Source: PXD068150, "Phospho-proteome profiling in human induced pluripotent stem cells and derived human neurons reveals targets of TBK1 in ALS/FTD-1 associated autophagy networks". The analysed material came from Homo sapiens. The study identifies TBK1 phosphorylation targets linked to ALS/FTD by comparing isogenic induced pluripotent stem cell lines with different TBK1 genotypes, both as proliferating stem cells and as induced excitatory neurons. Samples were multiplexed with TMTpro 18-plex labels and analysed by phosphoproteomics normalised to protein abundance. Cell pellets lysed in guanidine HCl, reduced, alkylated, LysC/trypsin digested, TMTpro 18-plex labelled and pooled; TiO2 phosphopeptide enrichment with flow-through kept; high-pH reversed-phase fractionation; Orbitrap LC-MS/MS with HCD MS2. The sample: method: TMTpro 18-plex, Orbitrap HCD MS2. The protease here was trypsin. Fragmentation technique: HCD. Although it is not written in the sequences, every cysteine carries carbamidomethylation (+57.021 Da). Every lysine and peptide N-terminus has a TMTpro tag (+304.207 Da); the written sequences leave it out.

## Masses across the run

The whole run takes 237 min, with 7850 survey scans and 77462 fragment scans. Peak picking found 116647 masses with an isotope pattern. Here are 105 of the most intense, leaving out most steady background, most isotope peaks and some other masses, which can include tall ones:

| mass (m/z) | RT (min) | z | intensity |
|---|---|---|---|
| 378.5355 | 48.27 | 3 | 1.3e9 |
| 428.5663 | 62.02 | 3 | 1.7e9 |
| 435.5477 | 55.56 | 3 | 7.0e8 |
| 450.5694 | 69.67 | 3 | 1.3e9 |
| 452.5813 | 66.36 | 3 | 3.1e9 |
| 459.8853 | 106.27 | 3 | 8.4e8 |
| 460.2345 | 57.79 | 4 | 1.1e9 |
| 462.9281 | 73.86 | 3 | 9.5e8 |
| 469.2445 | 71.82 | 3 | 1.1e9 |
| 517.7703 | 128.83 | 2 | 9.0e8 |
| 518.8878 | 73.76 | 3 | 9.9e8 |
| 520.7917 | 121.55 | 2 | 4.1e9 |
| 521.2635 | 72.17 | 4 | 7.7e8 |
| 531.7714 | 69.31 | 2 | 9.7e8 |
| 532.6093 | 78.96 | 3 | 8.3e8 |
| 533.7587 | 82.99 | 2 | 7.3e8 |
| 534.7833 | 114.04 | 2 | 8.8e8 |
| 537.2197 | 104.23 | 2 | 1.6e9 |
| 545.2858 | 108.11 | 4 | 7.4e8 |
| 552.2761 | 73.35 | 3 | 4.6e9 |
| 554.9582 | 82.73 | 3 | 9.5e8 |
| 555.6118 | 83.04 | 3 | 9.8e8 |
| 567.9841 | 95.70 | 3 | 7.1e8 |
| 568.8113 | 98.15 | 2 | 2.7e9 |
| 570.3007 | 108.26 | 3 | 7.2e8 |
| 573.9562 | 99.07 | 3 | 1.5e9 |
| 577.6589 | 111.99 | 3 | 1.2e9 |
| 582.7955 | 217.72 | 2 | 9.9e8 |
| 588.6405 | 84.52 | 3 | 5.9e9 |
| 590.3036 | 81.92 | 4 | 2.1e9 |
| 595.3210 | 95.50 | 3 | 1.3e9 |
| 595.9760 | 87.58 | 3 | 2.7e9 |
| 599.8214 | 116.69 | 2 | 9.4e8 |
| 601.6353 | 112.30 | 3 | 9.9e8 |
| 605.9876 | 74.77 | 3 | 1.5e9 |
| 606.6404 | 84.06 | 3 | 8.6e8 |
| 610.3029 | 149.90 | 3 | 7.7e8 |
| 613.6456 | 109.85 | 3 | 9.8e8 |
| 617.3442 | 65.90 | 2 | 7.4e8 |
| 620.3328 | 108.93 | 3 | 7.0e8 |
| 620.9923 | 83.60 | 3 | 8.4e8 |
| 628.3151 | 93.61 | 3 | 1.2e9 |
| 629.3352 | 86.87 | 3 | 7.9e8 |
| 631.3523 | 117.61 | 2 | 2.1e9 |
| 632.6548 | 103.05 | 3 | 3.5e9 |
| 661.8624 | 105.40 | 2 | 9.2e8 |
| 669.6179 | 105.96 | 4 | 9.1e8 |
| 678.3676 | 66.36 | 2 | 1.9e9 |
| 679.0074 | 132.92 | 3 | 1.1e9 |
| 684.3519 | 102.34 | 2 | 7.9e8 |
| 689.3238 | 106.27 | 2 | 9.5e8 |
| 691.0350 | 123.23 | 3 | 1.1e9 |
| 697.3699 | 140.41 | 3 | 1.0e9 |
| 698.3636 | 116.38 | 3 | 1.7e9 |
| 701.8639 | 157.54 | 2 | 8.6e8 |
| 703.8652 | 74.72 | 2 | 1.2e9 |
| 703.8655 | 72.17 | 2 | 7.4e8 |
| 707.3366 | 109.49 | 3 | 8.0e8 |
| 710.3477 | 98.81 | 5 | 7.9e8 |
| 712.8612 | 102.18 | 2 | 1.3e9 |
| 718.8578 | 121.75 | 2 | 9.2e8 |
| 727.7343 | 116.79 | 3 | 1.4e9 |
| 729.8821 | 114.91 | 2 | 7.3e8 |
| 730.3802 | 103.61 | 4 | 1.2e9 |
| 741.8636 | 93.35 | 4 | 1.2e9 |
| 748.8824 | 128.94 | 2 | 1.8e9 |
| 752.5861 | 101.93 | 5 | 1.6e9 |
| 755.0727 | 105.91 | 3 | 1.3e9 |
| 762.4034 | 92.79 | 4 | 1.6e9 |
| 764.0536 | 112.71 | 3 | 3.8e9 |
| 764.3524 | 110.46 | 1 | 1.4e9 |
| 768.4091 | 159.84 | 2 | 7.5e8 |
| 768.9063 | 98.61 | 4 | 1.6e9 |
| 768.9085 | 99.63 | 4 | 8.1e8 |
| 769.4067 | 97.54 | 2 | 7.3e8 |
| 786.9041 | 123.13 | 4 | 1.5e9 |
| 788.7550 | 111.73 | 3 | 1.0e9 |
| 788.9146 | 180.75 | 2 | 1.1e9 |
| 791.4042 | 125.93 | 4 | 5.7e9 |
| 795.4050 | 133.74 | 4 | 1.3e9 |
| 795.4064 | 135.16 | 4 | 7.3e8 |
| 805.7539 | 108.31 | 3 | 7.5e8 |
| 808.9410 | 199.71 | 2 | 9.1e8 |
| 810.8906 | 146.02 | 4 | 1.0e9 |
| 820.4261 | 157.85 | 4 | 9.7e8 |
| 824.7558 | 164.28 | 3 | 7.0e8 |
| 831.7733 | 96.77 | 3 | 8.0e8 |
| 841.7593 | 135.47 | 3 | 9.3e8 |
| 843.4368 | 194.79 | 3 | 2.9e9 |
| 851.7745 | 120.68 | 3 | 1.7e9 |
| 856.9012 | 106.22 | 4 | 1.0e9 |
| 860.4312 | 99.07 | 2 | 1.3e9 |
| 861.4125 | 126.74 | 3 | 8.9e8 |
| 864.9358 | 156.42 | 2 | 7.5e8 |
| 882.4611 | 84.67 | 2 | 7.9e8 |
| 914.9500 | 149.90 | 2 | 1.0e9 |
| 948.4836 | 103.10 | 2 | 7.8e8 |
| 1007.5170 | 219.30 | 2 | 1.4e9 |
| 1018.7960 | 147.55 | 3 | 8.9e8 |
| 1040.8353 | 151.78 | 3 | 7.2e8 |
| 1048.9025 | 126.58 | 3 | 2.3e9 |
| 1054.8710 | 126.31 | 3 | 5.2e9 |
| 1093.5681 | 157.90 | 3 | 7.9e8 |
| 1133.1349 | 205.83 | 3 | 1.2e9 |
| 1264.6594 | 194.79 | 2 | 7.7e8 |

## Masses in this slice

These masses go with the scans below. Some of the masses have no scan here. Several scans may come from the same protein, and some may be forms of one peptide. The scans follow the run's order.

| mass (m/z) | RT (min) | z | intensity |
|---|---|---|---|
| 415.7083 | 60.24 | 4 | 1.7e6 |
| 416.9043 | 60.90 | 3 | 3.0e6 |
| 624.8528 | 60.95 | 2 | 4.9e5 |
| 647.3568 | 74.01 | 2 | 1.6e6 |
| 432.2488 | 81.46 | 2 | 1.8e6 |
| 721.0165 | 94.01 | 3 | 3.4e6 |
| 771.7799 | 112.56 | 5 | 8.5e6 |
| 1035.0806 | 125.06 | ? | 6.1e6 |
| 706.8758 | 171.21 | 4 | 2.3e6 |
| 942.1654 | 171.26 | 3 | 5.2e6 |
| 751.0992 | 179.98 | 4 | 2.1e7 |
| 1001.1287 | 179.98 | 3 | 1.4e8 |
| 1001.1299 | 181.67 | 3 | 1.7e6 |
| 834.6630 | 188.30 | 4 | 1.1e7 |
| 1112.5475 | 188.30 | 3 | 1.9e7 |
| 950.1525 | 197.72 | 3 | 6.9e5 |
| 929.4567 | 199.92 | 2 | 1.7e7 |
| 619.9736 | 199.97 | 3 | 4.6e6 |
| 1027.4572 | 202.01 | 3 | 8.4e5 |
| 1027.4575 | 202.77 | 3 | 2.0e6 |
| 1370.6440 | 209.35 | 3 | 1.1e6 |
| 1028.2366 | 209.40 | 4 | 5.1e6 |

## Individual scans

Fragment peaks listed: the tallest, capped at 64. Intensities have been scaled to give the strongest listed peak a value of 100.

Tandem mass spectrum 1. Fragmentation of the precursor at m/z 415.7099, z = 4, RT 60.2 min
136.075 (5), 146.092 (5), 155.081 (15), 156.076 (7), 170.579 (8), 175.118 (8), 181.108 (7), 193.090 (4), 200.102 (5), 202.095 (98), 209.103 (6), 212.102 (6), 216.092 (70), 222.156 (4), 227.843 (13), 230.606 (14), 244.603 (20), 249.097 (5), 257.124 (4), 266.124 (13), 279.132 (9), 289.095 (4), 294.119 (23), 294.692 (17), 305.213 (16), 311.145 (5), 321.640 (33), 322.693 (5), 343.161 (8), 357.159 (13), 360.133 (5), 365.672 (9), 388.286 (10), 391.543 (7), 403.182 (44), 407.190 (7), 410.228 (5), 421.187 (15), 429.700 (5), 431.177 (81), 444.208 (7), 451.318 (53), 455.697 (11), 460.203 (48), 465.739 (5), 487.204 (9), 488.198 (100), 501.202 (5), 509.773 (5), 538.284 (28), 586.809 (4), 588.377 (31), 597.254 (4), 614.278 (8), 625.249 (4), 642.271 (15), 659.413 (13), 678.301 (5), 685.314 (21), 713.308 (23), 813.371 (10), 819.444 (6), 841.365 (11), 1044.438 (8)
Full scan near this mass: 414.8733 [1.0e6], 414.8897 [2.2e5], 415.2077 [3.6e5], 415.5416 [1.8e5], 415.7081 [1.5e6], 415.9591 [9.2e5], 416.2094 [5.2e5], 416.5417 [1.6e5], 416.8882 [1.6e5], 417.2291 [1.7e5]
Peaks accounted for: no assignments
Potential peptides: unknown

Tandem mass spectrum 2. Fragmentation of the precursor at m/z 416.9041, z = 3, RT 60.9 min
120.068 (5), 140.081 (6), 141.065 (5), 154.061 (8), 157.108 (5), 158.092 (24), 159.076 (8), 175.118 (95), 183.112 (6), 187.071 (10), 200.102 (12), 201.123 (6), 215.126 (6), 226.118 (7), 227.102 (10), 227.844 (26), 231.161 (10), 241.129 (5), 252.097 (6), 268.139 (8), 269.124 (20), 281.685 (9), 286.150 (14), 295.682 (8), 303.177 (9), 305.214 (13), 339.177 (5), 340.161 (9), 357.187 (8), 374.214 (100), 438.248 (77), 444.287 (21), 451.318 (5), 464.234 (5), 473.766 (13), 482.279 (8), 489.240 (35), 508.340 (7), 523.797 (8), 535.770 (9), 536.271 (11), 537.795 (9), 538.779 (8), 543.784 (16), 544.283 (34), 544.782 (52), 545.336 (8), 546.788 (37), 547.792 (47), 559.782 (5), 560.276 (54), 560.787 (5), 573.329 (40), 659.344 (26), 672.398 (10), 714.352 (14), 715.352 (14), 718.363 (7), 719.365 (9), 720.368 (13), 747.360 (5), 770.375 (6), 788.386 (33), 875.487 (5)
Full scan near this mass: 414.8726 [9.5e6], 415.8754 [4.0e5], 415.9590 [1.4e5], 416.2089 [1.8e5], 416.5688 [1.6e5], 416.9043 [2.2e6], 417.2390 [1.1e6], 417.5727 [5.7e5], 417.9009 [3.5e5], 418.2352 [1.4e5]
Peaks accounted for: y1 175.118, y2 303.177, y3 374.214, y4 489.240, y5 560.276, y6 659.344, y7 788.386, b1²⁺ 231.161, b2²⁺ 295.682, b5 875.487, b5²⁺ 438.248, b6²⁺ 473.766, b7²⁺ 537.795, y1-H2O 157.108, y1-NH3 158.092, y2-NH3 286.150, y3-NH3 357.187, y7-H2O 770.375, b2-NH3 573.329, b3-NH3 672.398, int(AD-CO) 159.076, int(AD) 187.071, int(AQ) 200.102, tag ion 305.214
Potential peptides:
1. REVADAQR [0.99]
Source protein: Cingulin (CGN, Q9P2M7)

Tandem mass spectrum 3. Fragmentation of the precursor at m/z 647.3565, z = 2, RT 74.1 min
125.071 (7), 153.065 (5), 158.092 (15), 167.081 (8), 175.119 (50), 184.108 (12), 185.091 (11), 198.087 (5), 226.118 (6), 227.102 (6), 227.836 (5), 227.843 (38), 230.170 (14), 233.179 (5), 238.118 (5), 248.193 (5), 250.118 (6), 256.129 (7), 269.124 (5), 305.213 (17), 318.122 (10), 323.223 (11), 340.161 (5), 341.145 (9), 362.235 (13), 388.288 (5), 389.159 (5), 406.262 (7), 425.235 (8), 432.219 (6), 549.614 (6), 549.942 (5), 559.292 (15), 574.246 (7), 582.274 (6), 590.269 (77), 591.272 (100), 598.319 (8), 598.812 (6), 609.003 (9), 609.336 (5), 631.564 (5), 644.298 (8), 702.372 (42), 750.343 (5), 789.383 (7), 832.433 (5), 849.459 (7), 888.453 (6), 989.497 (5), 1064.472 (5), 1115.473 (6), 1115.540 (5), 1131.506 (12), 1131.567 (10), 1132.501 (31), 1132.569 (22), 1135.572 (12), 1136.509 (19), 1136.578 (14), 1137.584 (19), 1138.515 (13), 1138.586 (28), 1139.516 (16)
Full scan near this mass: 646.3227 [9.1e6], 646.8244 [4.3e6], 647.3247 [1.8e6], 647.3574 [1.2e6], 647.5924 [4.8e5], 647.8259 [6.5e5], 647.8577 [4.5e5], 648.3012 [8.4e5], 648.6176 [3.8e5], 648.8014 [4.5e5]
Peaks accounted for: y1 175.119, y6 559.292, y8 789.383, y9 888.453, b1 406.262, b6 849.459, y1-NH3 158.092, tag ion 305.213
Potential peptides:
1. TVTEGGAAQR [0.90]
Source protein: Isoform 3 of Neurabin-1 (PPP1R9A, Q9ULJ8-3) (or a close relative)

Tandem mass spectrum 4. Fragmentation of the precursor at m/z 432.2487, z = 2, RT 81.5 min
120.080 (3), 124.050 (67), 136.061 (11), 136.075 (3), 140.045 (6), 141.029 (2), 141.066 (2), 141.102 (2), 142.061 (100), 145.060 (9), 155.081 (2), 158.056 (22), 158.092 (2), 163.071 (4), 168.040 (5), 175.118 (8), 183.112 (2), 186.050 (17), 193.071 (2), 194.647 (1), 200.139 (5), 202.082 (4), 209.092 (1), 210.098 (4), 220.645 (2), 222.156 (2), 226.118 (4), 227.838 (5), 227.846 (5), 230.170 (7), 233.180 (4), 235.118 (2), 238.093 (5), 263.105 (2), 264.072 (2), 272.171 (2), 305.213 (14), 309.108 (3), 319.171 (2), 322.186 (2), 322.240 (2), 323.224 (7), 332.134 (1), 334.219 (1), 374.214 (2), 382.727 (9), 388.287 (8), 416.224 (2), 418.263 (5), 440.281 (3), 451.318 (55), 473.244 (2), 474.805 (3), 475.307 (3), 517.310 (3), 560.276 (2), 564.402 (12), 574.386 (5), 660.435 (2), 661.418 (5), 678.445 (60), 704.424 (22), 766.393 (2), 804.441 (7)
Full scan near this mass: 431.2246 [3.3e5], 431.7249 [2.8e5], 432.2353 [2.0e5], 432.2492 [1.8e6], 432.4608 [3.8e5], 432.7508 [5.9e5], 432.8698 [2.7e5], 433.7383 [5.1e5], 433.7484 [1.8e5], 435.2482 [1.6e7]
Peaks accounted for: no assignments
Potential peptides: unassigned

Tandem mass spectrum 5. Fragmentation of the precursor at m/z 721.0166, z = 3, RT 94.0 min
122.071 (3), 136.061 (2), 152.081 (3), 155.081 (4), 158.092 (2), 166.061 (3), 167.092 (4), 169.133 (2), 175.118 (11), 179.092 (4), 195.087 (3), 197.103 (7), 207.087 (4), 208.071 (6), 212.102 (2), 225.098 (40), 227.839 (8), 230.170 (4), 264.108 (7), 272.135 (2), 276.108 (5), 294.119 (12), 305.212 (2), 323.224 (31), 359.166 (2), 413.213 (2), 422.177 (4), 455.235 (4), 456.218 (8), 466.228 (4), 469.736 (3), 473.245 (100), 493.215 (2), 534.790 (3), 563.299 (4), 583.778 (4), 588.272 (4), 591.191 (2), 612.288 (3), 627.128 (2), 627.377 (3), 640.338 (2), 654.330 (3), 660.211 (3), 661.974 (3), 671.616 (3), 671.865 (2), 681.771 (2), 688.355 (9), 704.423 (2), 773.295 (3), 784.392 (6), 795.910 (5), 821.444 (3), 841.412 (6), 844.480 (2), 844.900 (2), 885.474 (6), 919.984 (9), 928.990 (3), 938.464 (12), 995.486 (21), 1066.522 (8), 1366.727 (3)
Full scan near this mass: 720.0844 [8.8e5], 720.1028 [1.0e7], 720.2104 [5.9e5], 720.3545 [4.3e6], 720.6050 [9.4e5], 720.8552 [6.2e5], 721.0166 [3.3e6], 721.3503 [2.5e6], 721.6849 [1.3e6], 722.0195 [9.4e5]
Peaks accounted for: y1 175.118, y4 473.245, y5 588.272, y7 784.392, y8 841.412, y9 938.464, y9²⁺ 469.736, y10 995.486, y11 1066.522, b8²⁺ 583.778, b9²⁺ 612.288, b14²⁺ 844.900, y1-NH3 158.092, y2-NH3 272.135, y3-NH3 359.166, y4-H2O 455.235, y4-NH3 456.218, b8-H3PO4²⁺ 534.790, b9-H3PO4²⁺ 563.299, b11-H3PO4²⁺ 640.338, b14-H3PO4²⁺ 795.910, parent-H3PO4³⁺ 688.355, int(GP) 155.081, int(HS-CO) 197.103, int(HS-H2O) 207.087, int(GPG) 212.102, int(HS) 225.098, int(PGPVD) 466.228, tag ion 305.212
Potential peptides:
1. SHSQAS[Phospho]LAGPGPVDPSNR [0.65]
2. SHS[Phospho]QASLAGPGPVDPSNR [0.15]
3. S[Phospho]HSQASLAGPGPVDPSNR [0.10]
Source protein: Cingulin (CGN, Q9P2M7)

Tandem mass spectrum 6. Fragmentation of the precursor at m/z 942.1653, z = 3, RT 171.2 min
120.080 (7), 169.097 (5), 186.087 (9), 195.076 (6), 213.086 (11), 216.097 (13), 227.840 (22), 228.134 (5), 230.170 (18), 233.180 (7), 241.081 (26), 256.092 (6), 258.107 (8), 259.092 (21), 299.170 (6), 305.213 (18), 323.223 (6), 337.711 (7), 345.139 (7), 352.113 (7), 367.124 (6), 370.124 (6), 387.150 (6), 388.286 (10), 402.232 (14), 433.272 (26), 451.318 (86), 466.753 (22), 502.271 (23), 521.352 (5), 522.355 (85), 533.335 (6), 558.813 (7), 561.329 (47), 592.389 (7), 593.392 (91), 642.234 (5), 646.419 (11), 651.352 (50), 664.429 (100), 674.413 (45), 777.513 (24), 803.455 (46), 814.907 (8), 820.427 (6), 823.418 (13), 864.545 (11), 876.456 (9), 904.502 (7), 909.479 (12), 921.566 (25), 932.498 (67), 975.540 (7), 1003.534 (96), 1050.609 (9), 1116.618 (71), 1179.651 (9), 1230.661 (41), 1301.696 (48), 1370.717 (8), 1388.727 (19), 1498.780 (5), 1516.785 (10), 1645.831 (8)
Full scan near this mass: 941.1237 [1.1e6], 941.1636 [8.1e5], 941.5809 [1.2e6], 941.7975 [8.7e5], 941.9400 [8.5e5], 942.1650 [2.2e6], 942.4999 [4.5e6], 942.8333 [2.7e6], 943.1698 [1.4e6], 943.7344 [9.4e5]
Peaks accounted for: y1 451.318, y2 522.355, y3 593.392, y4 664.429, y5 777.513, y6 864.545, y7 921.566, y8 1050.609, y9 1179.651, b1 433.272, b2 561.329, b3 674.413, b4 803.455, b5 932.498, b6 1003.534, b7 1116.618, b8 1230.661, b9 1301.696, b10 1388.727, b11 1516.785, b12 1645.831, b10-H2O 1370.717, b11-H2O 1498.780, a2 533.335, a3 646.419, a5 904.502, a6 975.540, int(NA) 186.087, int(SQ) 216.097, int(LN) 228.134, int(EE-H2O) 241.081, int(QE) 258.107, int(EE) 259.092, int(ALN) 299.170, int(SQE) 345.139, int(QEE) 387.150, tag ion 305.213
Potential peptides:
1. QQLEEALNASQEEEGSLAAAK [0.99]
Source protein: Cingulin (CGN, Q9P2M7)

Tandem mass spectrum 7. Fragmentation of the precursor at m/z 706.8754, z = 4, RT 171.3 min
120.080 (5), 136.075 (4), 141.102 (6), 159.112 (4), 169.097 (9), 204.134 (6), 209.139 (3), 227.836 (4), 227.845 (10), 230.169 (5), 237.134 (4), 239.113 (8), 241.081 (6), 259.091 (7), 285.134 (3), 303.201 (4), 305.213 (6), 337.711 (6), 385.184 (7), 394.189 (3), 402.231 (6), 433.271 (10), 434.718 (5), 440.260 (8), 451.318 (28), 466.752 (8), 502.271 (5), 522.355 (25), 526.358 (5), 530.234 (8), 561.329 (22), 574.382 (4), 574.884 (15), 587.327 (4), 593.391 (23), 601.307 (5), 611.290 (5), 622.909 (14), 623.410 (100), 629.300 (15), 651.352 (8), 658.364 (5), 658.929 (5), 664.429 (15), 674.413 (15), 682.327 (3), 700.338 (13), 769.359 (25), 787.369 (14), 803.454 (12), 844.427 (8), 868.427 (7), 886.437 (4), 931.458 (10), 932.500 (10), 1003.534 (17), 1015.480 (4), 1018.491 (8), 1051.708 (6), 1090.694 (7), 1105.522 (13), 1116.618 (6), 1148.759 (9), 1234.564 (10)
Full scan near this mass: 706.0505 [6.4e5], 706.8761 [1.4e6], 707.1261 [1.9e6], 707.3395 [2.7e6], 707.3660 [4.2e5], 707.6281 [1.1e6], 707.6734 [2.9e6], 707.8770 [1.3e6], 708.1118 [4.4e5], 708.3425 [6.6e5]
The same neutral mass as scan 6, in a different charge state and at about the same time. Shared peaks include that scan's b4, b5, b6, b7, y1, y2, y3 and y4.
Peaks accounted for: y1 451.318, y2 522.355, y3 593.391, y4 664.429, b1 433.271, b2 561.329, b3 674.413, b4 803.454, b5 932.500, b6 1003.534, b7 1116.618, tag ion 305.213
Potential peptides:
1. QQLEEALNASQEEEGSLAAAK [0.99]
Source protein: Cingulin (CGN, Q9P2M7)

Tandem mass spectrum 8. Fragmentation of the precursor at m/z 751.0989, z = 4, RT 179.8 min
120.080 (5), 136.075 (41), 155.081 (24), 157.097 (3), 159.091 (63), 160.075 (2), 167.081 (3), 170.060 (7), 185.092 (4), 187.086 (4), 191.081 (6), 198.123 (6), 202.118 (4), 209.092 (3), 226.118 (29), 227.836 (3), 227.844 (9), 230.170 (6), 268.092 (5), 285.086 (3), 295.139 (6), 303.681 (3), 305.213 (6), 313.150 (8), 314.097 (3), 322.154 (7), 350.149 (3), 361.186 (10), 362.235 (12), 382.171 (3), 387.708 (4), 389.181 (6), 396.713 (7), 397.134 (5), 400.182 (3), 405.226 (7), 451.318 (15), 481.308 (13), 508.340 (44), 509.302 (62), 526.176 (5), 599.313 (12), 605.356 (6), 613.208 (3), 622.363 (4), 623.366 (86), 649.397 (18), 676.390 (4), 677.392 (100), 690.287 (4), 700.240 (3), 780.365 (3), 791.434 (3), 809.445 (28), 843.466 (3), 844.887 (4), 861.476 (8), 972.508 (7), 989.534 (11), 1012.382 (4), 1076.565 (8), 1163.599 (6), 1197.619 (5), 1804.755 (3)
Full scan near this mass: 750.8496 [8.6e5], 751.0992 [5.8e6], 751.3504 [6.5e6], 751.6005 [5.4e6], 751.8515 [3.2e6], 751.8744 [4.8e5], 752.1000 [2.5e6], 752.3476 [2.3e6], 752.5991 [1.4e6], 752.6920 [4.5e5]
Peaks accounted for: y1 451.318, y2 508.340, y3 623.366, y4 809.445, y4²⁺ 405.226, y5 972.508, y8 1197.619, y8²⁺ 599.313, b1 362.235, b2 509.302, b4 677.392, b6 861.476, b7 989.534, b8 1076.565, b9 1163.599, b14 1804.755, y3-H2O 605.356, y4-H2O 791.434, y4-NH3²⁺ 396.713, b6-H2O 843.466, a2 481.308, a4 649.397, int(PG) 155.081, int(PS-CO) 157.097, int(PS-H2O) 167.081, int(PS) 185.092, int(PGA) 226.118, int(PSQ-H2O) 295.139, int(PSQ) 313.150, int(YW-CO) 322.154, int(YW) 350.149, int(PGAY) 389.181, int(PSQS) 400.182, int(PGAYWN[Deamidated]) 690.287, immonium F 120.080, immonium Y 136.075, immonium W 159.091, tag ion 305.213
Potential peptides:
1. GFPAPSQSST[Phospho]SDEEPGAYWN[Deamidated]GK [0.90]
Source protein: Cingulin (CGN, Q9P2M7)

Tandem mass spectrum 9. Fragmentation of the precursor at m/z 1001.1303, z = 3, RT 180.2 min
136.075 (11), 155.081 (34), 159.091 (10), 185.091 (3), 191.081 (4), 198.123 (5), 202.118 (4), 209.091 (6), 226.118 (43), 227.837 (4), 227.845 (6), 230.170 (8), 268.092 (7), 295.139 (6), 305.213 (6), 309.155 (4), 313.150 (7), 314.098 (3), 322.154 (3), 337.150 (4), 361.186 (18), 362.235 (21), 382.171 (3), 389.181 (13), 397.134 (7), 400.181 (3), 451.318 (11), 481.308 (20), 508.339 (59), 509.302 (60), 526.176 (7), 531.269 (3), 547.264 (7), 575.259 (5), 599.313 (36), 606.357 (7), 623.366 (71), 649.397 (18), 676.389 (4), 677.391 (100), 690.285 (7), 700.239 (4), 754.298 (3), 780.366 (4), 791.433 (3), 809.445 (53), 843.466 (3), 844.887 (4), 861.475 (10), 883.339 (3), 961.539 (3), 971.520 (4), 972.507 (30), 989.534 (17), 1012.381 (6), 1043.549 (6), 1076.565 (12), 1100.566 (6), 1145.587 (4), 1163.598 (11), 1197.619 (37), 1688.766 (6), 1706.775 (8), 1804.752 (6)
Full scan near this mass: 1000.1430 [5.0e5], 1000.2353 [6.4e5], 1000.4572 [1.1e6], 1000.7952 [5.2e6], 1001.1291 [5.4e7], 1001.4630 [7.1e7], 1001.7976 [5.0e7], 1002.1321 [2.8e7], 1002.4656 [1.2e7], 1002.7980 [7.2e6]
The same neutral mass as scan 8, in a different charge state and at about the same time. A modification may sit on another residue here, which would move the fragments between the two sites. The peaks in common include that scan's b14, y1, y2, y3, y4, y5, y8 and y8²⁺.
Peaks accounted for: y1 451.318, y2 508.339, y3 623.366, y4 809.445, y5 972.507, y6 1043.549, y7 1100.566, y8 1197.619, y8²⁺ 599.313, b1 362.235, b2 509.302, b3 606.357, b4 677.391, b6 861.475, b7 989.534, b8 1076.565, b9 1163.598, b14 1804.752, y4-H2O 791.433, b6-H2O 843.466, b7-H2O 971.520, b9-H2O 1145.587, b14-H3PO4 1706.775, a2 481.308, a4 649.397, a7 961.539, int(PG) 155.081, int(PS) 185.091, int(PGA) 226.118, int(PSQ-H2O) 295.139, int(PSQ) 313.150, int(PGAY) 389.181, int(PSQS) 400.181, int(PGAYW) 575.259, int(PGAYWN[Deamidated]) 690.285, immonium Y 136.075, immonium W 159.091, tag ion 305.213
Potential peptides:
1. GFPAPSQSSTS[Phospho]DEEPGAYWN[Deamidated]GK [0.90]
Source protein: Cingulin (CGN, Q9P2M7)

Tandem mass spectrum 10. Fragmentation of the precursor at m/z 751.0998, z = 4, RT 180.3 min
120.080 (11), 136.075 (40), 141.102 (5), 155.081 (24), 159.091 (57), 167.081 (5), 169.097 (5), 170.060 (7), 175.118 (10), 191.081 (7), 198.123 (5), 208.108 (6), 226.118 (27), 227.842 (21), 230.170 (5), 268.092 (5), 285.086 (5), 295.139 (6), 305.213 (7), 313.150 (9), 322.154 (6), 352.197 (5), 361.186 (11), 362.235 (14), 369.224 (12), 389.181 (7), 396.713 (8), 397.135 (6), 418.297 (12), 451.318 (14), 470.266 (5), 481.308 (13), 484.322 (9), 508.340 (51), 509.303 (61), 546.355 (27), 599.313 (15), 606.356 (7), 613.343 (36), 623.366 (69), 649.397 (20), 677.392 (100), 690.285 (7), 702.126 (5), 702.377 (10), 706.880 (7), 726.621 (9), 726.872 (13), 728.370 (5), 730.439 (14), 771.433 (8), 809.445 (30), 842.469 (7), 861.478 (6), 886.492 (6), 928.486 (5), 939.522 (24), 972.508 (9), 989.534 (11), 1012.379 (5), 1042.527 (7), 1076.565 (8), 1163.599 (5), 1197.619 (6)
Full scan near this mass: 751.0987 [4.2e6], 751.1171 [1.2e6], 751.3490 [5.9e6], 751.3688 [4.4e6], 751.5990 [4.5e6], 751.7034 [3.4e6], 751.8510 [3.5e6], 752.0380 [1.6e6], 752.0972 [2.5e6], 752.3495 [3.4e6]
Same neutral mass as scan 9, in a different charge state and at about the same time. A modification may sit on another residue here, which would move the fragments between the two sites. Recurring here: that scan's b9, y1, y2, y3, y4, y5, y8 and y8²⁺.
Peaks accounted for: y1 451.318, y2 508.340, y3 623.366, y4 809.445, y5 972.508, y8 1197.619, y8²⁺ 599.313, b1 362.235, b2 509.303, b3 606.356, b4 677.392, b6 861.478, b7 989.534, b8 1076.565, b9 1163.599, y4-NH3²⁺ 396.713, a2 481.308, a4 649.397, int(PA-CO) 141.102, int(PG) 155.081, int(PA) 169.097, int(PGA) 226.118, int(PSQ-H2O) 295.139, int(PSQ) 313.150, int(PGAY) 389.181, int(PGAYWN[Deamidated]) 690.285, immonium F 120.080, immonium Y 136.075, immonium W 159.091, tag ion 305.213
Potential peptides:
1. GFPAPSQSST[Phospho]SDEEPGAYWN[Deamidated]GK [0.90]
Source protein: Cingulin (CGN, Q9P2M7)

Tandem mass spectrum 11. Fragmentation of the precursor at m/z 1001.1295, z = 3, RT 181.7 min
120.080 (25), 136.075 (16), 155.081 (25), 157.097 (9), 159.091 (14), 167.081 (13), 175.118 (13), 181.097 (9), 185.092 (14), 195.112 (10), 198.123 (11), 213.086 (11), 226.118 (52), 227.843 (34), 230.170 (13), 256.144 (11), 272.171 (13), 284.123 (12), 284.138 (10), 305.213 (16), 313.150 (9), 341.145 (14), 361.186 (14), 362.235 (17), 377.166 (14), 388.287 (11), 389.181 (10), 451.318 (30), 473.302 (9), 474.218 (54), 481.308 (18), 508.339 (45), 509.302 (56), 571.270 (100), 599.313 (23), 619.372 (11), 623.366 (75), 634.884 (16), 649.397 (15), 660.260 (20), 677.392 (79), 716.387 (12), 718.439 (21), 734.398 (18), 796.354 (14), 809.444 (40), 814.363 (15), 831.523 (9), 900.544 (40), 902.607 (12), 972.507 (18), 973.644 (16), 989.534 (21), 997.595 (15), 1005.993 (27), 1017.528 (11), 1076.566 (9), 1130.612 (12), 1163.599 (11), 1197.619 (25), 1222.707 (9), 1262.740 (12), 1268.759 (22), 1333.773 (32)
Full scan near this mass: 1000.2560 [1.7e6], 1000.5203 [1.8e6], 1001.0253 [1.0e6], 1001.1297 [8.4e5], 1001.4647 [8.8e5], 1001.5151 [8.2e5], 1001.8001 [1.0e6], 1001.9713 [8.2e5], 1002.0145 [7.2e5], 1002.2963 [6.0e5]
Same neutral mass as scan 8, in a different charge state, but 2 min later. The peaks in common include that scan's b9, y1, y2, y3, y4, y5, y8 and y8²⁺.
Peaks accounted for: y1 451.318, y2 508.339, y3 623.366, y4 809.444, y5 972.507, y8 1197.619, y8²⁺ 599.313, b1 362.235, b2 509.302, b4 677.392, b7 989.534, b8 1076.566, b9 1163.599, a2 481.308, a4 649.397, int(PGA) 226.118, int(EPG) 284.123, int(PSQ) 313.150, int(PGAY) 389.181, immonium F 120.080, immonium Y 136.075, immonium W 159.091, tag ion 305.213
Potential peptides:
1. GFPAPSQSST[Phospho]SDEEPGAYWN[Deamidated]GK [0.80]
Source protein: Cingulin (CGN, Q9P2M7), if the peptide is right

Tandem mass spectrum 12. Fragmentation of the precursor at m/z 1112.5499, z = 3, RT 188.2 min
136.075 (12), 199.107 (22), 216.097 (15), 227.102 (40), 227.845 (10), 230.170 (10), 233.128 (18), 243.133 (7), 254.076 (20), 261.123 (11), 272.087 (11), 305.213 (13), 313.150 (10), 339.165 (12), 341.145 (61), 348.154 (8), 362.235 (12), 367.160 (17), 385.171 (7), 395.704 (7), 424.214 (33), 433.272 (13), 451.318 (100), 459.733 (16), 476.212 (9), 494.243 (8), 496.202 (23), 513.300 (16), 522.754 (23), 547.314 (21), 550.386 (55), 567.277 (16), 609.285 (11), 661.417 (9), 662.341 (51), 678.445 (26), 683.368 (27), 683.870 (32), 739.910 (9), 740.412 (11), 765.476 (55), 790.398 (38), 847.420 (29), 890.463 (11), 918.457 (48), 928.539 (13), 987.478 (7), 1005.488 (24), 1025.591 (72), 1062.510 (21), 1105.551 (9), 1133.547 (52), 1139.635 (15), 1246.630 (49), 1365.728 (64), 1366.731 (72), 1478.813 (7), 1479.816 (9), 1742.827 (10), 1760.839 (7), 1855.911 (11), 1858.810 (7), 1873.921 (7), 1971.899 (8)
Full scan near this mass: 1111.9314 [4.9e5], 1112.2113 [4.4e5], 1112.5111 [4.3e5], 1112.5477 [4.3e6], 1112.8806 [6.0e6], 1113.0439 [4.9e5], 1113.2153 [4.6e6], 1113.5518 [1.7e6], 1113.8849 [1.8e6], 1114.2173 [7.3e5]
Peaks accounted for: y1 451.318, y2 550.386, y3 678.445, y4 765.476, y5 928.539, y6 1025.591, y6²⁺ 513.300, y7 1139.635, y9 1365.728, y9²⁺ 683.368, y10 1478.813, y10²⁺ 739.910, b1 362.235, b2 433.272, b3 547.314, b4 662.341, b5 790.398, b6 847.420, b7 918.457, b8 1005.488, b9 1062.510, b10 1133.547, b11 1246.630, y3-NH3 661.417, b8-H2O 987.478, a7 890.463, a10 1105.551, int(PE-CO) 199.107, int(SQ) 216.097, int(PE) 227.102, int(PY-CO) 233.128, int(LE) 243.133, int(PY) 261.123, int(PEN) 341.145, int(PYS) 348.154, int(PYSQ) 476.212, immonium Y 136.075, tag ion 305.213, y9²⁺+i 683.870, y10²⁺+i 740.412, y9+i 1366.731, y10+i 1479.816
Potential peptides:
1. GANDQGASGALSS[Phospho]DLELPENPYSQVK [0.70]
2. GANDQGASGALS[Phospho]SDLELPENPYSQVK [0.25]
Source protein: Cingulin (CGN, Q9P2M7)

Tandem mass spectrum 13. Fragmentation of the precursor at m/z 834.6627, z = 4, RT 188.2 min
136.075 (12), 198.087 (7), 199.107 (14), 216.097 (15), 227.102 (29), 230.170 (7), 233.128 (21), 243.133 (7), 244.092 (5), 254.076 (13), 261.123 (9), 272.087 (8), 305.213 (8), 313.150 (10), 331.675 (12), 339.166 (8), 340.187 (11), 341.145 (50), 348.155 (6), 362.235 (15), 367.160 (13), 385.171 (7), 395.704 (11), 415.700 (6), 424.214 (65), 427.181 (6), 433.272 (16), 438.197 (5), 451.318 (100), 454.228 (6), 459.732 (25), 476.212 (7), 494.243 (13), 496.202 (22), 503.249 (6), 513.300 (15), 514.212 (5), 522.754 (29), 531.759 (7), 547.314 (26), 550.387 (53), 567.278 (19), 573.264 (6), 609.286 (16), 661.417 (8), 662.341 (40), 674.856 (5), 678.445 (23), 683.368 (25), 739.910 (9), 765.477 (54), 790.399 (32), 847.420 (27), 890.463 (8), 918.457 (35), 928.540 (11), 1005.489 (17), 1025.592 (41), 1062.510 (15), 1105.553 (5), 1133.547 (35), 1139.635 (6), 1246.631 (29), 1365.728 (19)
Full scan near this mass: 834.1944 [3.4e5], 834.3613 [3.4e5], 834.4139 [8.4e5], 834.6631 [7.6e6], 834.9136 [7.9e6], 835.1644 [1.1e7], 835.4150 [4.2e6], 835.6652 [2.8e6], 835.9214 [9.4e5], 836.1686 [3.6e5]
Peaks accounted for: y1 451.318, y2 550.387, y3 678.445, y4 765.477, y5 928.540, y6 1025.592, y6²⁺ 513.300, y7 1139.635, y9 1365.728, y9²⁺ 683.368, y10²⁺ 739.910, b1 362.235, b2 433.272, b3 547.314, b4 662.341, b5 790.399, b6 847.420, b7 918.457, b8 1005.489, b9 1062.510, b10 1133.547, b11 1246.631, y3-NH3 661.417, y9-NH3²⁺ 674.856, a7 890.463, a10 1105.553, int(SQ-H2O) 198.087, int(PE-CO) 199.107, int(SQ) 216.097, int(PE) 227.102, int(PY-CO) 233.128, int(LE) 243.133, int(DQ) 244.092, int(PY) 261.123, int(ELP) 340.187, int(PEN) 341.145, int(PYS) 348.155, int(PENP) 438.197, int(LPEN) 454.228, int(PYSQ) 476.212, immonium Y 136.075, tag ion 305.213
Potential peptides:
1. GANDQGASGALSS[Phospho]DLELPENPYSQVK [0.60]
2. GANDQGASGALS[Phospho]SDLELPENPYSQVK [0.40]
Source protein: Cingulin (CGN, Q9P2M7)

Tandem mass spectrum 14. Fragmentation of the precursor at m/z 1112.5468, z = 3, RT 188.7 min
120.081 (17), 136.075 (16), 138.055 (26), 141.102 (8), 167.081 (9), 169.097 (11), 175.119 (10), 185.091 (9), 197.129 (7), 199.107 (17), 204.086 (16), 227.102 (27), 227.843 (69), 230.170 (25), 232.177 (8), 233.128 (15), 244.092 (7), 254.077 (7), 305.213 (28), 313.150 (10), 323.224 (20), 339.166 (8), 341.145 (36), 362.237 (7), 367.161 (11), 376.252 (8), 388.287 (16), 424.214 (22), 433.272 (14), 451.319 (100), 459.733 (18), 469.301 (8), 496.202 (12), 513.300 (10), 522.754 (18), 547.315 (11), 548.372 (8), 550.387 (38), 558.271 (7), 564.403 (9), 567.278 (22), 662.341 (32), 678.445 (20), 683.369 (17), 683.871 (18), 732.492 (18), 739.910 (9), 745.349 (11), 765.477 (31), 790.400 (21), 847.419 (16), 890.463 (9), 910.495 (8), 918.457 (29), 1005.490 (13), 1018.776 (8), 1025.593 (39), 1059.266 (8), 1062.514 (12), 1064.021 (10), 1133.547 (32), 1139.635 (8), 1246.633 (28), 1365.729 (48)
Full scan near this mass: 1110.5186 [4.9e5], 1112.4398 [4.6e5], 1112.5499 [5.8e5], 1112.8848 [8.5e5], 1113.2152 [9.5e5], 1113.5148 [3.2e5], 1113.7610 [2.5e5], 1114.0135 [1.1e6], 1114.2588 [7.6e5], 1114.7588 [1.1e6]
Peaks accounted for: y1 451.319, y2 550.387, y3 678.445, y4 765.477, y6 1025.593, y6²⁺ 513.300, y7 1139.635, y9 1365.729, y9²⁺ 683.369, y10²⁺ 739.910, b1 362.237, b2 433.272, b3 547.315, b4 662.341, b5 790.400, b6 847.419, b7 918.457, b8 1005.490, b9 1062.514, b10 1133.547, b11 1246.633, a7 890.463, int(PE-CO) 199.107, int(PE) 227.102, int(DQ) 244.092, int(PEN) 341.145, immonium Y 136.075, tag ion 305.213, y9²⁺+i 683.871
Potential peptides:
1. GANDQGASGALSS[Phospho]DLELPENPYSQVK [0.55]
2. GANDQGASGALS[Phospho]SDLELPENPYSQVK [0.40]
Source protein: Cingulin (CGN, Q9P2M7)

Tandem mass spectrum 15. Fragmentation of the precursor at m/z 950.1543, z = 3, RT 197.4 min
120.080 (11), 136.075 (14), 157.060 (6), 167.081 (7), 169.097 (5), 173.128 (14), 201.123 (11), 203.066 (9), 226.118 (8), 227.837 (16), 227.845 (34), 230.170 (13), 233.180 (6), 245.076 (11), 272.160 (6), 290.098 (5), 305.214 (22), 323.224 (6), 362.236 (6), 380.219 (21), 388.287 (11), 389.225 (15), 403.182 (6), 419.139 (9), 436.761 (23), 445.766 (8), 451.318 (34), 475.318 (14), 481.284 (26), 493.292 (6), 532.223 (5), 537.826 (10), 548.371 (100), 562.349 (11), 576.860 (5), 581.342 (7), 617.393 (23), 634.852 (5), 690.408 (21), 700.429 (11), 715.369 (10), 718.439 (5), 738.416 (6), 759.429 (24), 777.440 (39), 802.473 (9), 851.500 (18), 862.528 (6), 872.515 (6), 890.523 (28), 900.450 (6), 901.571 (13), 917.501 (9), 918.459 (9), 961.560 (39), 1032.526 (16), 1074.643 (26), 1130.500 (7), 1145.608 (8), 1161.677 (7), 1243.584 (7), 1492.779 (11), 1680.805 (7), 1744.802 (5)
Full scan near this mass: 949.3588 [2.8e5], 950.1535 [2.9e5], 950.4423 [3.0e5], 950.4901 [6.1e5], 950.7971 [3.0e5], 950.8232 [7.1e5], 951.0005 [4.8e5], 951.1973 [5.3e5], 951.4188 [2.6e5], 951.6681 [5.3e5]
Peaks accounted for: y1 451.318, y2 548.371, y3 715.369, y5 900.450, y7 1130.500, y8 1243.584, b1 362.236, b2 475.318, b3 562.349, b4 690.408, b5 777.440, b6 890.523, b7 961.560, b8 1074.643, b9 1161.677, b12 1492.779, y3-H3PO4 617.393, y5-H3PO4 802.473, y7-H3PO4 1032.526, y8-H3PO4 1145.608, b5-H2O 759.429, b6-H2O 872.515, a6 862.528, int(LS-CO) 173.128, int(LS) 201.123, int(SD) 203.066, int(DE) 245.076, int(SLA) 272.160, int(SSD) 290.098, int(LSSD) 403.182, int(SSDE) 419.139, tag ion 305.214
Potential peptides:
1. GLSQSLALSSDEILDDGQS[Phospho]PK [0.99]
Source protein: Isoform 3 of Neurabin-1 (PPP1R9A, Q9ULJ8-3) (or a close relative)

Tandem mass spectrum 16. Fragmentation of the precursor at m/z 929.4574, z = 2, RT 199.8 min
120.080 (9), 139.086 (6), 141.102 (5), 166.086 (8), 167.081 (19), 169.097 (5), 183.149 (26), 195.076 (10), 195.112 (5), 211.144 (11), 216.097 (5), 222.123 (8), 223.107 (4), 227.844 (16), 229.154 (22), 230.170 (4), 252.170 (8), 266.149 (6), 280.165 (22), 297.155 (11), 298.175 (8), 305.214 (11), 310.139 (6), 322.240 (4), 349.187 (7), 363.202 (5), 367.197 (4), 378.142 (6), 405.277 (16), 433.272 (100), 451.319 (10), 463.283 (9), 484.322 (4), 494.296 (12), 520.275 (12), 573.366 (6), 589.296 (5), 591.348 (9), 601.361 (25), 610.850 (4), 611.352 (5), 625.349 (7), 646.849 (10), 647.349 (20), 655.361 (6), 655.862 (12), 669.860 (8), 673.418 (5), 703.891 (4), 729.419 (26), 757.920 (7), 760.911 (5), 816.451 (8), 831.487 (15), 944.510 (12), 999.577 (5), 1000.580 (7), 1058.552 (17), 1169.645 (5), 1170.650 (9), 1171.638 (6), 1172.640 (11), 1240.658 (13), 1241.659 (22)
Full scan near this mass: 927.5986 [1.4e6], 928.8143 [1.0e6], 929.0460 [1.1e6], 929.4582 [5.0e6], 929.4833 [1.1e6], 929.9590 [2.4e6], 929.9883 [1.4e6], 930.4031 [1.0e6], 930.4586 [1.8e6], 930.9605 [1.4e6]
Peaks accounted for: y1 166.086, y2 223.107, y3 310.139, y5 520.275, b1 433.272, b3 601.361, b4 729.419, b5 816.451, b6 944.510, b7 1058.552, b8 1171.638, y6-H3PO4 589.296, b9-H3PO4 1240.658, a1 405.277, a3 573.366, int(PLS-H2O) 280.165, int(PAQ) 297.155, int(PLS) 298.175, int(LS[Phospho]P) 378.142, immonium F 120.080, tag ion 305.214
Potential peptides:
1. QPAQSQNLS[Phospho]PLSGF [0.99]
Source protein: Cingulin (CGN, Q9P2M7)

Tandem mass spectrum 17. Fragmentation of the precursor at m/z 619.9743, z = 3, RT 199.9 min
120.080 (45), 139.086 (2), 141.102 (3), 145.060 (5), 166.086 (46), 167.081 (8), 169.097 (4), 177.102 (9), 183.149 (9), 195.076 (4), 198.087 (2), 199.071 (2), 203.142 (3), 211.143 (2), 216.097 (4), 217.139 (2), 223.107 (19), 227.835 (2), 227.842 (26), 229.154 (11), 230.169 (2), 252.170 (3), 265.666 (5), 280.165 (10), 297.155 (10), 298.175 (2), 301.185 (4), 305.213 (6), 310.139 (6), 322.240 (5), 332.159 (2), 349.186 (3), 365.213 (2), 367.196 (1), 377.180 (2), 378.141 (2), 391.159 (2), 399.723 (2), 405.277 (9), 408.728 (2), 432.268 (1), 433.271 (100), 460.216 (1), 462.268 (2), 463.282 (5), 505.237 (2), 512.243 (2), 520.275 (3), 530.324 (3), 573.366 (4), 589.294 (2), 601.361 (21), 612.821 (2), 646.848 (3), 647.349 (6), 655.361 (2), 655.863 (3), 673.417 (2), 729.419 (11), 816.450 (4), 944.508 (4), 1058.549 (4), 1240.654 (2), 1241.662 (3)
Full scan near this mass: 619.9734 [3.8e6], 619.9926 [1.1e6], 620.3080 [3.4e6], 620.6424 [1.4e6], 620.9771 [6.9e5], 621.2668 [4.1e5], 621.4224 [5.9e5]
The same neutral mass as scan 16, in a different charge state and at about the same time. Recurring here: that scan's b4, b5, b6, b7, y1, y2, y3 and y5.
Peaks accounted for: y1 166.086, y2 223.107, y3 310.139, y5 520.275, b1 433.271, b2 530.324, b3 601.361, b4 729.419, b5 816.450, b6 944.508, b7 1058.549, y6-H3PO4 589.294, b9-H3PO4 1240.654, a1 405.277, a3 573.366, int(PA-CO) 141.102, int(SG) 145.060, int(PA) 169.097, int(PL-CO) 183.149, int(QS-H2O) 198.087, int(PL) 211.143, int(QS) 216.097, int(PLS-H2O) 280.165, int(PAQ) 297.155, int(PLS) 298.175, int(LS[Phospho]P) 378.141, int(PAQSQ) 512.243, immonium F 120.080, tag ion 305.213, b9-H3PO4+i 1241.662
Potential peptides:
1. QPAQSQNLS[Phospho]PLSGF [0.99]
Source protein: Cingulin (CGN, Q9P2M7)

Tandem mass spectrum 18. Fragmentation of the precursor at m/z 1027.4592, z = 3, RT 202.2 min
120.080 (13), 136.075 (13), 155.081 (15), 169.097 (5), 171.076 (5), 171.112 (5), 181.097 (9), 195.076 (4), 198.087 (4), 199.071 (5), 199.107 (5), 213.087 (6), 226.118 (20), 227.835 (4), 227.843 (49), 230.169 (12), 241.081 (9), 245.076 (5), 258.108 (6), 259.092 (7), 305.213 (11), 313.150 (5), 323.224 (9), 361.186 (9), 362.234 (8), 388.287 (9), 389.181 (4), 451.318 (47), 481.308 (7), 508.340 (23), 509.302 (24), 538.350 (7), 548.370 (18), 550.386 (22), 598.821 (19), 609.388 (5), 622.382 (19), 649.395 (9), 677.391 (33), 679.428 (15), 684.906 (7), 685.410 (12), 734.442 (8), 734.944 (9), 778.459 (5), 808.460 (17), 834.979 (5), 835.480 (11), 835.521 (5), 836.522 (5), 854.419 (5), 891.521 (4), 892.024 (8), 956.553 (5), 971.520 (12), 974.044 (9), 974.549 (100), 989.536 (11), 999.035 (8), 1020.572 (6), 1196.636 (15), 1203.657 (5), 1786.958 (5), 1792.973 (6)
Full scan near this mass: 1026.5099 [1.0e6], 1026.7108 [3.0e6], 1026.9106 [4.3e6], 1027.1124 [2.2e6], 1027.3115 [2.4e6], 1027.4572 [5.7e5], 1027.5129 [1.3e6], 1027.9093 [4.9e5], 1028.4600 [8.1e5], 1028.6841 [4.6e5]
Peaks accounted for: y1 451.318, y2 508.340, y3 622.382, y4 808.460, y5 971.520, y8 1196.636, y8²⁺ 598.821, b1 362.234, b2 509.302, b4 677.391, b7 989.536, a2 481.308, a4 649.395, int(PGA) 226.118, int(PSQ) 313.150, int(PGAY) 389.181, immonium F 120.080, immonium Y 136.075, tag ion 305.213
Potential peptides:
1. GFPAPSQS[Phospho]S[Phospho]TSDEEPGAYWNGK [0.20]
2. GFPAPSQS[Phospho]STS[Phospho]DEEPGAYWNGK [0.15]
3. GFPAPSQSS[Phospho]TS[Phospho]DEEPGAYWNGK [0.15]
4. GFPAPSQS[Phospho]ST[Phospho]SDEEPGAYWNGK [0.10]
Source protein: Cingulin (CGN, Q9P2M7), if the peptide is right

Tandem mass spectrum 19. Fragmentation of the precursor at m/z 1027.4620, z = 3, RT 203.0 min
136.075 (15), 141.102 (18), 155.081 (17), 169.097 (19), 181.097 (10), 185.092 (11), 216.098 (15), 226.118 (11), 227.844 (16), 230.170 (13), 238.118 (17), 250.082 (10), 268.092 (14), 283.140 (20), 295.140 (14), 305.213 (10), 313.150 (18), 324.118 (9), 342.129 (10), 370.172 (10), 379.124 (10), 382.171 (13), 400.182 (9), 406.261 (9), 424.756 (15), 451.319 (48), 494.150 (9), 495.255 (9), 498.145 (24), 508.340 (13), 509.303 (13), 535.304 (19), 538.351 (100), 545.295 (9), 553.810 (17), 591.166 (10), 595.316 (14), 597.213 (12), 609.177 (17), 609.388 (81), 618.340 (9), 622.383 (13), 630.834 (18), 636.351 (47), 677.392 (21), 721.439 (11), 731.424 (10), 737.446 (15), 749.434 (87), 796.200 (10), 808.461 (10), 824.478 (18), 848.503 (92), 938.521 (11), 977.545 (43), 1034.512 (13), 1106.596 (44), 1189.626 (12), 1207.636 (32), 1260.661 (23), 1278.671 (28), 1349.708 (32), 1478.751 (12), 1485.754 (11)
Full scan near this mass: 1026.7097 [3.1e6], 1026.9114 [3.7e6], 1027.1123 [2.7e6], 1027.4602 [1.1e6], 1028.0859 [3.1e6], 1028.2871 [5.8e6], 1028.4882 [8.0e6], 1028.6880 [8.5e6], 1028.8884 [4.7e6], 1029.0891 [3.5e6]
Peaks accounted for: y1 451.319, y2 508.340, y3 622.383, y4 808.461, b2 509.303, b4 677.392, immonium Y 136.075, tag ion 305.213
Potential peptides:
1. GFPAPS[Phospho]QS[Phospho]STSDEEPGAYWNGK [0.25]
2. GFPAPS[Phospho]QSS[Phospho]TSDEEPGAYWNGK [0.20]
3. GFPAPS[Phospho]QSSTS[Phospho]DEEPGAYWNGK [0.10]
4. GFPAPS[Phospho]QSST[Phospho]SDEEPGAYWNGK [0.10]
Source protein: Cingulin (CGN, Q9P2M7), if the peptide is right

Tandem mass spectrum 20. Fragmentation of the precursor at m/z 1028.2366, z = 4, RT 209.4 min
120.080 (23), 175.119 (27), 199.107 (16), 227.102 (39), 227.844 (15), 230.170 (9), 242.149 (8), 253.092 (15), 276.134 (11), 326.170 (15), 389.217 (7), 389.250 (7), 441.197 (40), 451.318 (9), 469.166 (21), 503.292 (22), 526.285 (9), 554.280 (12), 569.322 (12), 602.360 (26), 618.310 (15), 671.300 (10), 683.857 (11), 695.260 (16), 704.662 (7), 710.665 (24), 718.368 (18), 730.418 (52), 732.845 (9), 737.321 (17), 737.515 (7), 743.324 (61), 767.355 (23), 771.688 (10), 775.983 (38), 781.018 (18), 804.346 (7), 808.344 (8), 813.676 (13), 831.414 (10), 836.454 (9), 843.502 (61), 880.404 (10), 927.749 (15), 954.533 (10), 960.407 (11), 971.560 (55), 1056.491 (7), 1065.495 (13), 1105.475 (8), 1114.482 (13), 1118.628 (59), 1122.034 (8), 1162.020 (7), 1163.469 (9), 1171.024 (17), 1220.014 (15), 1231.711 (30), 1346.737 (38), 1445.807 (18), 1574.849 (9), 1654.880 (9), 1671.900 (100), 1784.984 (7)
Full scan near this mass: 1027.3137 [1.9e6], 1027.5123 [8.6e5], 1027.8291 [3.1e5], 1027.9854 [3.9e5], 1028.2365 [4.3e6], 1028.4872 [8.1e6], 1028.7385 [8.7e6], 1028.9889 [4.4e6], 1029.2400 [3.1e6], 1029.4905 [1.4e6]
Peaks accounted for: y1 175.119, y3 389.250, y4 503.292, y5 602.360, y6 730.418, y7 843.502, y8 971.560, y9 1118.628, y10 1231.711, y11 1346.737, y12 1445.807, y13 1574.849, y14 1671.900, y14²⁺ 836.454, y15 1784.984, b1 737.515, b5²⁺ 618.310, b8²⁺ 732.845, b15²⁺ 1163.469, b15³⁺ 775.983, b16²⁺ 1220.014, b16³⁺ 813.676, b20³⁺ 960.407, y8-NH3 954.533, y14-NH3 1654.880, b5-H3PO4²⁺ 569.322, b8-H3PO4²⁺ 683.857, b9-H3PO4²⁺ 767.355, b11-H3PO4²⁺ 880.404, b15-H3PO4²⁺ 1114.482, b16-H3PO4²⁺ 1171.024, int(PE-CO) 199.107, int(PE) 227.102, int(QL) 242.149, int(HD) 253.092, int(FQ) 276.134, int(DIP) 326.170, int(LFQ) 389.217, int(PEVD) 441.197, int(HDTD) 469.166, int(PEVDL) 554.280, int(PEHDTD) 695.260, immonium F 120.080
Potential peptides:
1. KTS[Phospho]DDGGDS[Phospho]PEHDTDIPEVDLFQLQVNTLR [0.70]
2. KT[Phospho]SDDGGDS[Phospho]PEHDTDIPEVDLFQLQVNTLR [0.25]
Source protein: Histone deacetylase complex subunit SAP30L (SAP30L, Q9HAJ7)

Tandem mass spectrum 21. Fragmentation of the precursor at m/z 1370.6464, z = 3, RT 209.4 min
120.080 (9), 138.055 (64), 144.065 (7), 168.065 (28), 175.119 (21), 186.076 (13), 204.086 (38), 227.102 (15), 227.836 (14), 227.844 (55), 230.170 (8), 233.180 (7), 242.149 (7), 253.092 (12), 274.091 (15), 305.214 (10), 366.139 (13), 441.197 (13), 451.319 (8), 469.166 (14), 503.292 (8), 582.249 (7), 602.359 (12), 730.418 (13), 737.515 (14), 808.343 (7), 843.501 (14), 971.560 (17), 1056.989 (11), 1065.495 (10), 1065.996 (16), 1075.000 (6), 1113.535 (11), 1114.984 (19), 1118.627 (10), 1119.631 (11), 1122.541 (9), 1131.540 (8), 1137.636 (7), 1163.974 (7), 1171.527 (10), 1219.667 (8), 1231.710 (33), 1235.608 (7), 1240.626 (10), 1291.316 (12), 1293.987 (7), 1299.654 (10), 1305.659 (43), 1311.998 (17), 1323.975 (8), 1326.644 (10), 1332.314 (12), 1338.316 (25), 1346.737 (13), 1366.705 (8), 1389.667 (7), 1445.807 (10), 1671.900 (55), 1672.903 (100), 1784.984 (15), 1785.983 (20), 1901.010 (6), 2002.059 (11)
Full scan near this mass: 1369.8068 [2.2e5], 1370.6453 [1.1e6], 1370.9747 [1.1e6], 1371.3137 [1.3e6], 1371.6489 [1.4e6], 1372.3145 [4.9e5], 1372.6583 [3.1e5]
Peaks accounted for: y1 175.119, y4 503.292, y5 602.359, y6 730.418, y7 843.501, y8 971.560, y9 1118.627, y10 1231.710, y11 1346.737, y12 1445.807, y14 1671.900, y15 1784.984, b1 737.515, b5 1235.608, b5-H3PO4 1137.636, b8-H3PO4 1366.705, int(PEVD) 441.197, int(HDTD) 469.166, immonium F 120.080, tag ion 305.214, y9+i 1119.631, y14+i 1672.903, y15+i 1785.983
Potential peptides:
1. KTS[Phospho]DDGGDS[Phospho]PEHDTDIPEVDLFQLQVNTLR [0.65]
2. KT[Phospho]SDDGGDS[Phospho]PEHDTDIPEVDLFQLQVNTLR [0.20]
3. KTS[Phospho]DDGGDSPEHDT[Phospho]DIPEVDLFQLQVNTLR [0.10]
Source protein: Histone deacetylase complex subunit SAP30L (SAP30L, Q9HAJ7)

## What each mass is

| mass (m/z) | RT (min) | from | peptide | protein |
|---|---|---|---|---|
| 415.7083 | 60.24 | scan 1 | no label | - |
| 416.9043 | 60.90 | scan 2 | REVADAQR | CGN |
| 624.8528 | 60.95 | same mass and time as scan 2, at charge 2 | REVADAQR | CGN |
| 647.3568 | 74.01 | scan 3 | TVTEGGAAQR | PPP1R9A (or a close relative) |
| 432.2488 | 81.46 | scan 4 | no label | - |
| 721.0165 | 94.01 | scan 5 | SHSQAS[Phospho]LAGPGPVDPSNR (site uncertain) | CGN |
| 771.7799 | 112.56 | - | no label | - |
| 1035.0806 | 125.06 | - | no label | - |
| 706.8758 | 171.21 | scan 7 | QQLEEALNASQEEEGSLAAAK | CGN |
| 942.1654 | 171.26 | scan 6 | QQLEEALNASQEEEGSLAAAK | CGN |
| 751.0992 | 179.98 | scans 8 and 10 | GFPAPSQSST[Phospho]SDEEPGAYWN[Deamidated]GK | CGN |
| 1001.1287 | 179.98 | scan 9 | GFPAPSQSSTS[Phospho]DEEPGAYWN[Deamidated]GK | CGN |
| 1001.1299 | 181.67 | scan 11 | GFPAPSQSST[Phospho]SDEEPGAYWN[Deamidated]GK (uncertain) | CGN, if the peptide is right |
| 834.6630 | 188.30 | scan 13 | GANDQGASGALSS[Phospho]DLELPENPYSQVK (site uncertain) | CGN |
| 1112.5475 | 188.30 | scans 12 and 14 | GANDQGASGALSS[Phospho]DLELPENPYSQVK (site uncertain) | CGN |
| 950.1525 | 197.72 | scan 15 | GLSQSLALSSDEILDDGQS[Phospho]PK | PPP1R9A (or a close relative) |
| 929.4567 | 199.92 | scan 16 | QPAQSQNLS[Phospho]PLSGF | CGN |
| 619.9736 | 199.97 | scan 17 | QPAQSQNLS[Phospho]PLSGF | CGN |
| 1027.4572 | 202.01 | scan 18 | GFPAPSQS[Phospho]S[Phospho]TSDEEPGAYWNGK (only a guess) | CGN, if the peptide is right |
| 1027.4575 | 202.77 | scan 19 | GFPAPS[Phospho]QS[Phospho]STSDEEPGAYWNGK (only a guess) | CGN, if the peptide is right |
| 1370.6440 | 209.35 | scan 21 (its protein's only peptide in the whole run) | KTS[Phospho]DDGGDS[Phospho]PEHDTDIPEVDLFQLQVNTLR (site uncertain) | SAP30L (rests on one peptide) |
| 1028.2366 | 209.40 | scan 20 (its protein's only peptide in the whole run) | KTS[Phospho]DDGGDS[Phospho]PEHDTDIPEVDLFQLQVNTLR (site uncertain) | SAP30L (rests on one peptide) |

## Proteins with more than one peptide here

- Scans 2, 5, 6, 7, 8, 9, 10, 12, 13, 14, 16 and 17: 6 peptides of Cingulin (CGN, Q9P2M7). These scans cover residues 84-131, 135-152, 250-263, 775-795 and 885-892 of its 1203 residues. Scans 11, 18 and 19 may belong here too.
- Scans 3 and 15: 2 peptides of Isoform 3 of Neurabin-1 (PPP1R9A, Q9ULJ8-3). These scans cover residues 538-547 and 1232-1252 of its 1374 residues. Each could also come from a close relative.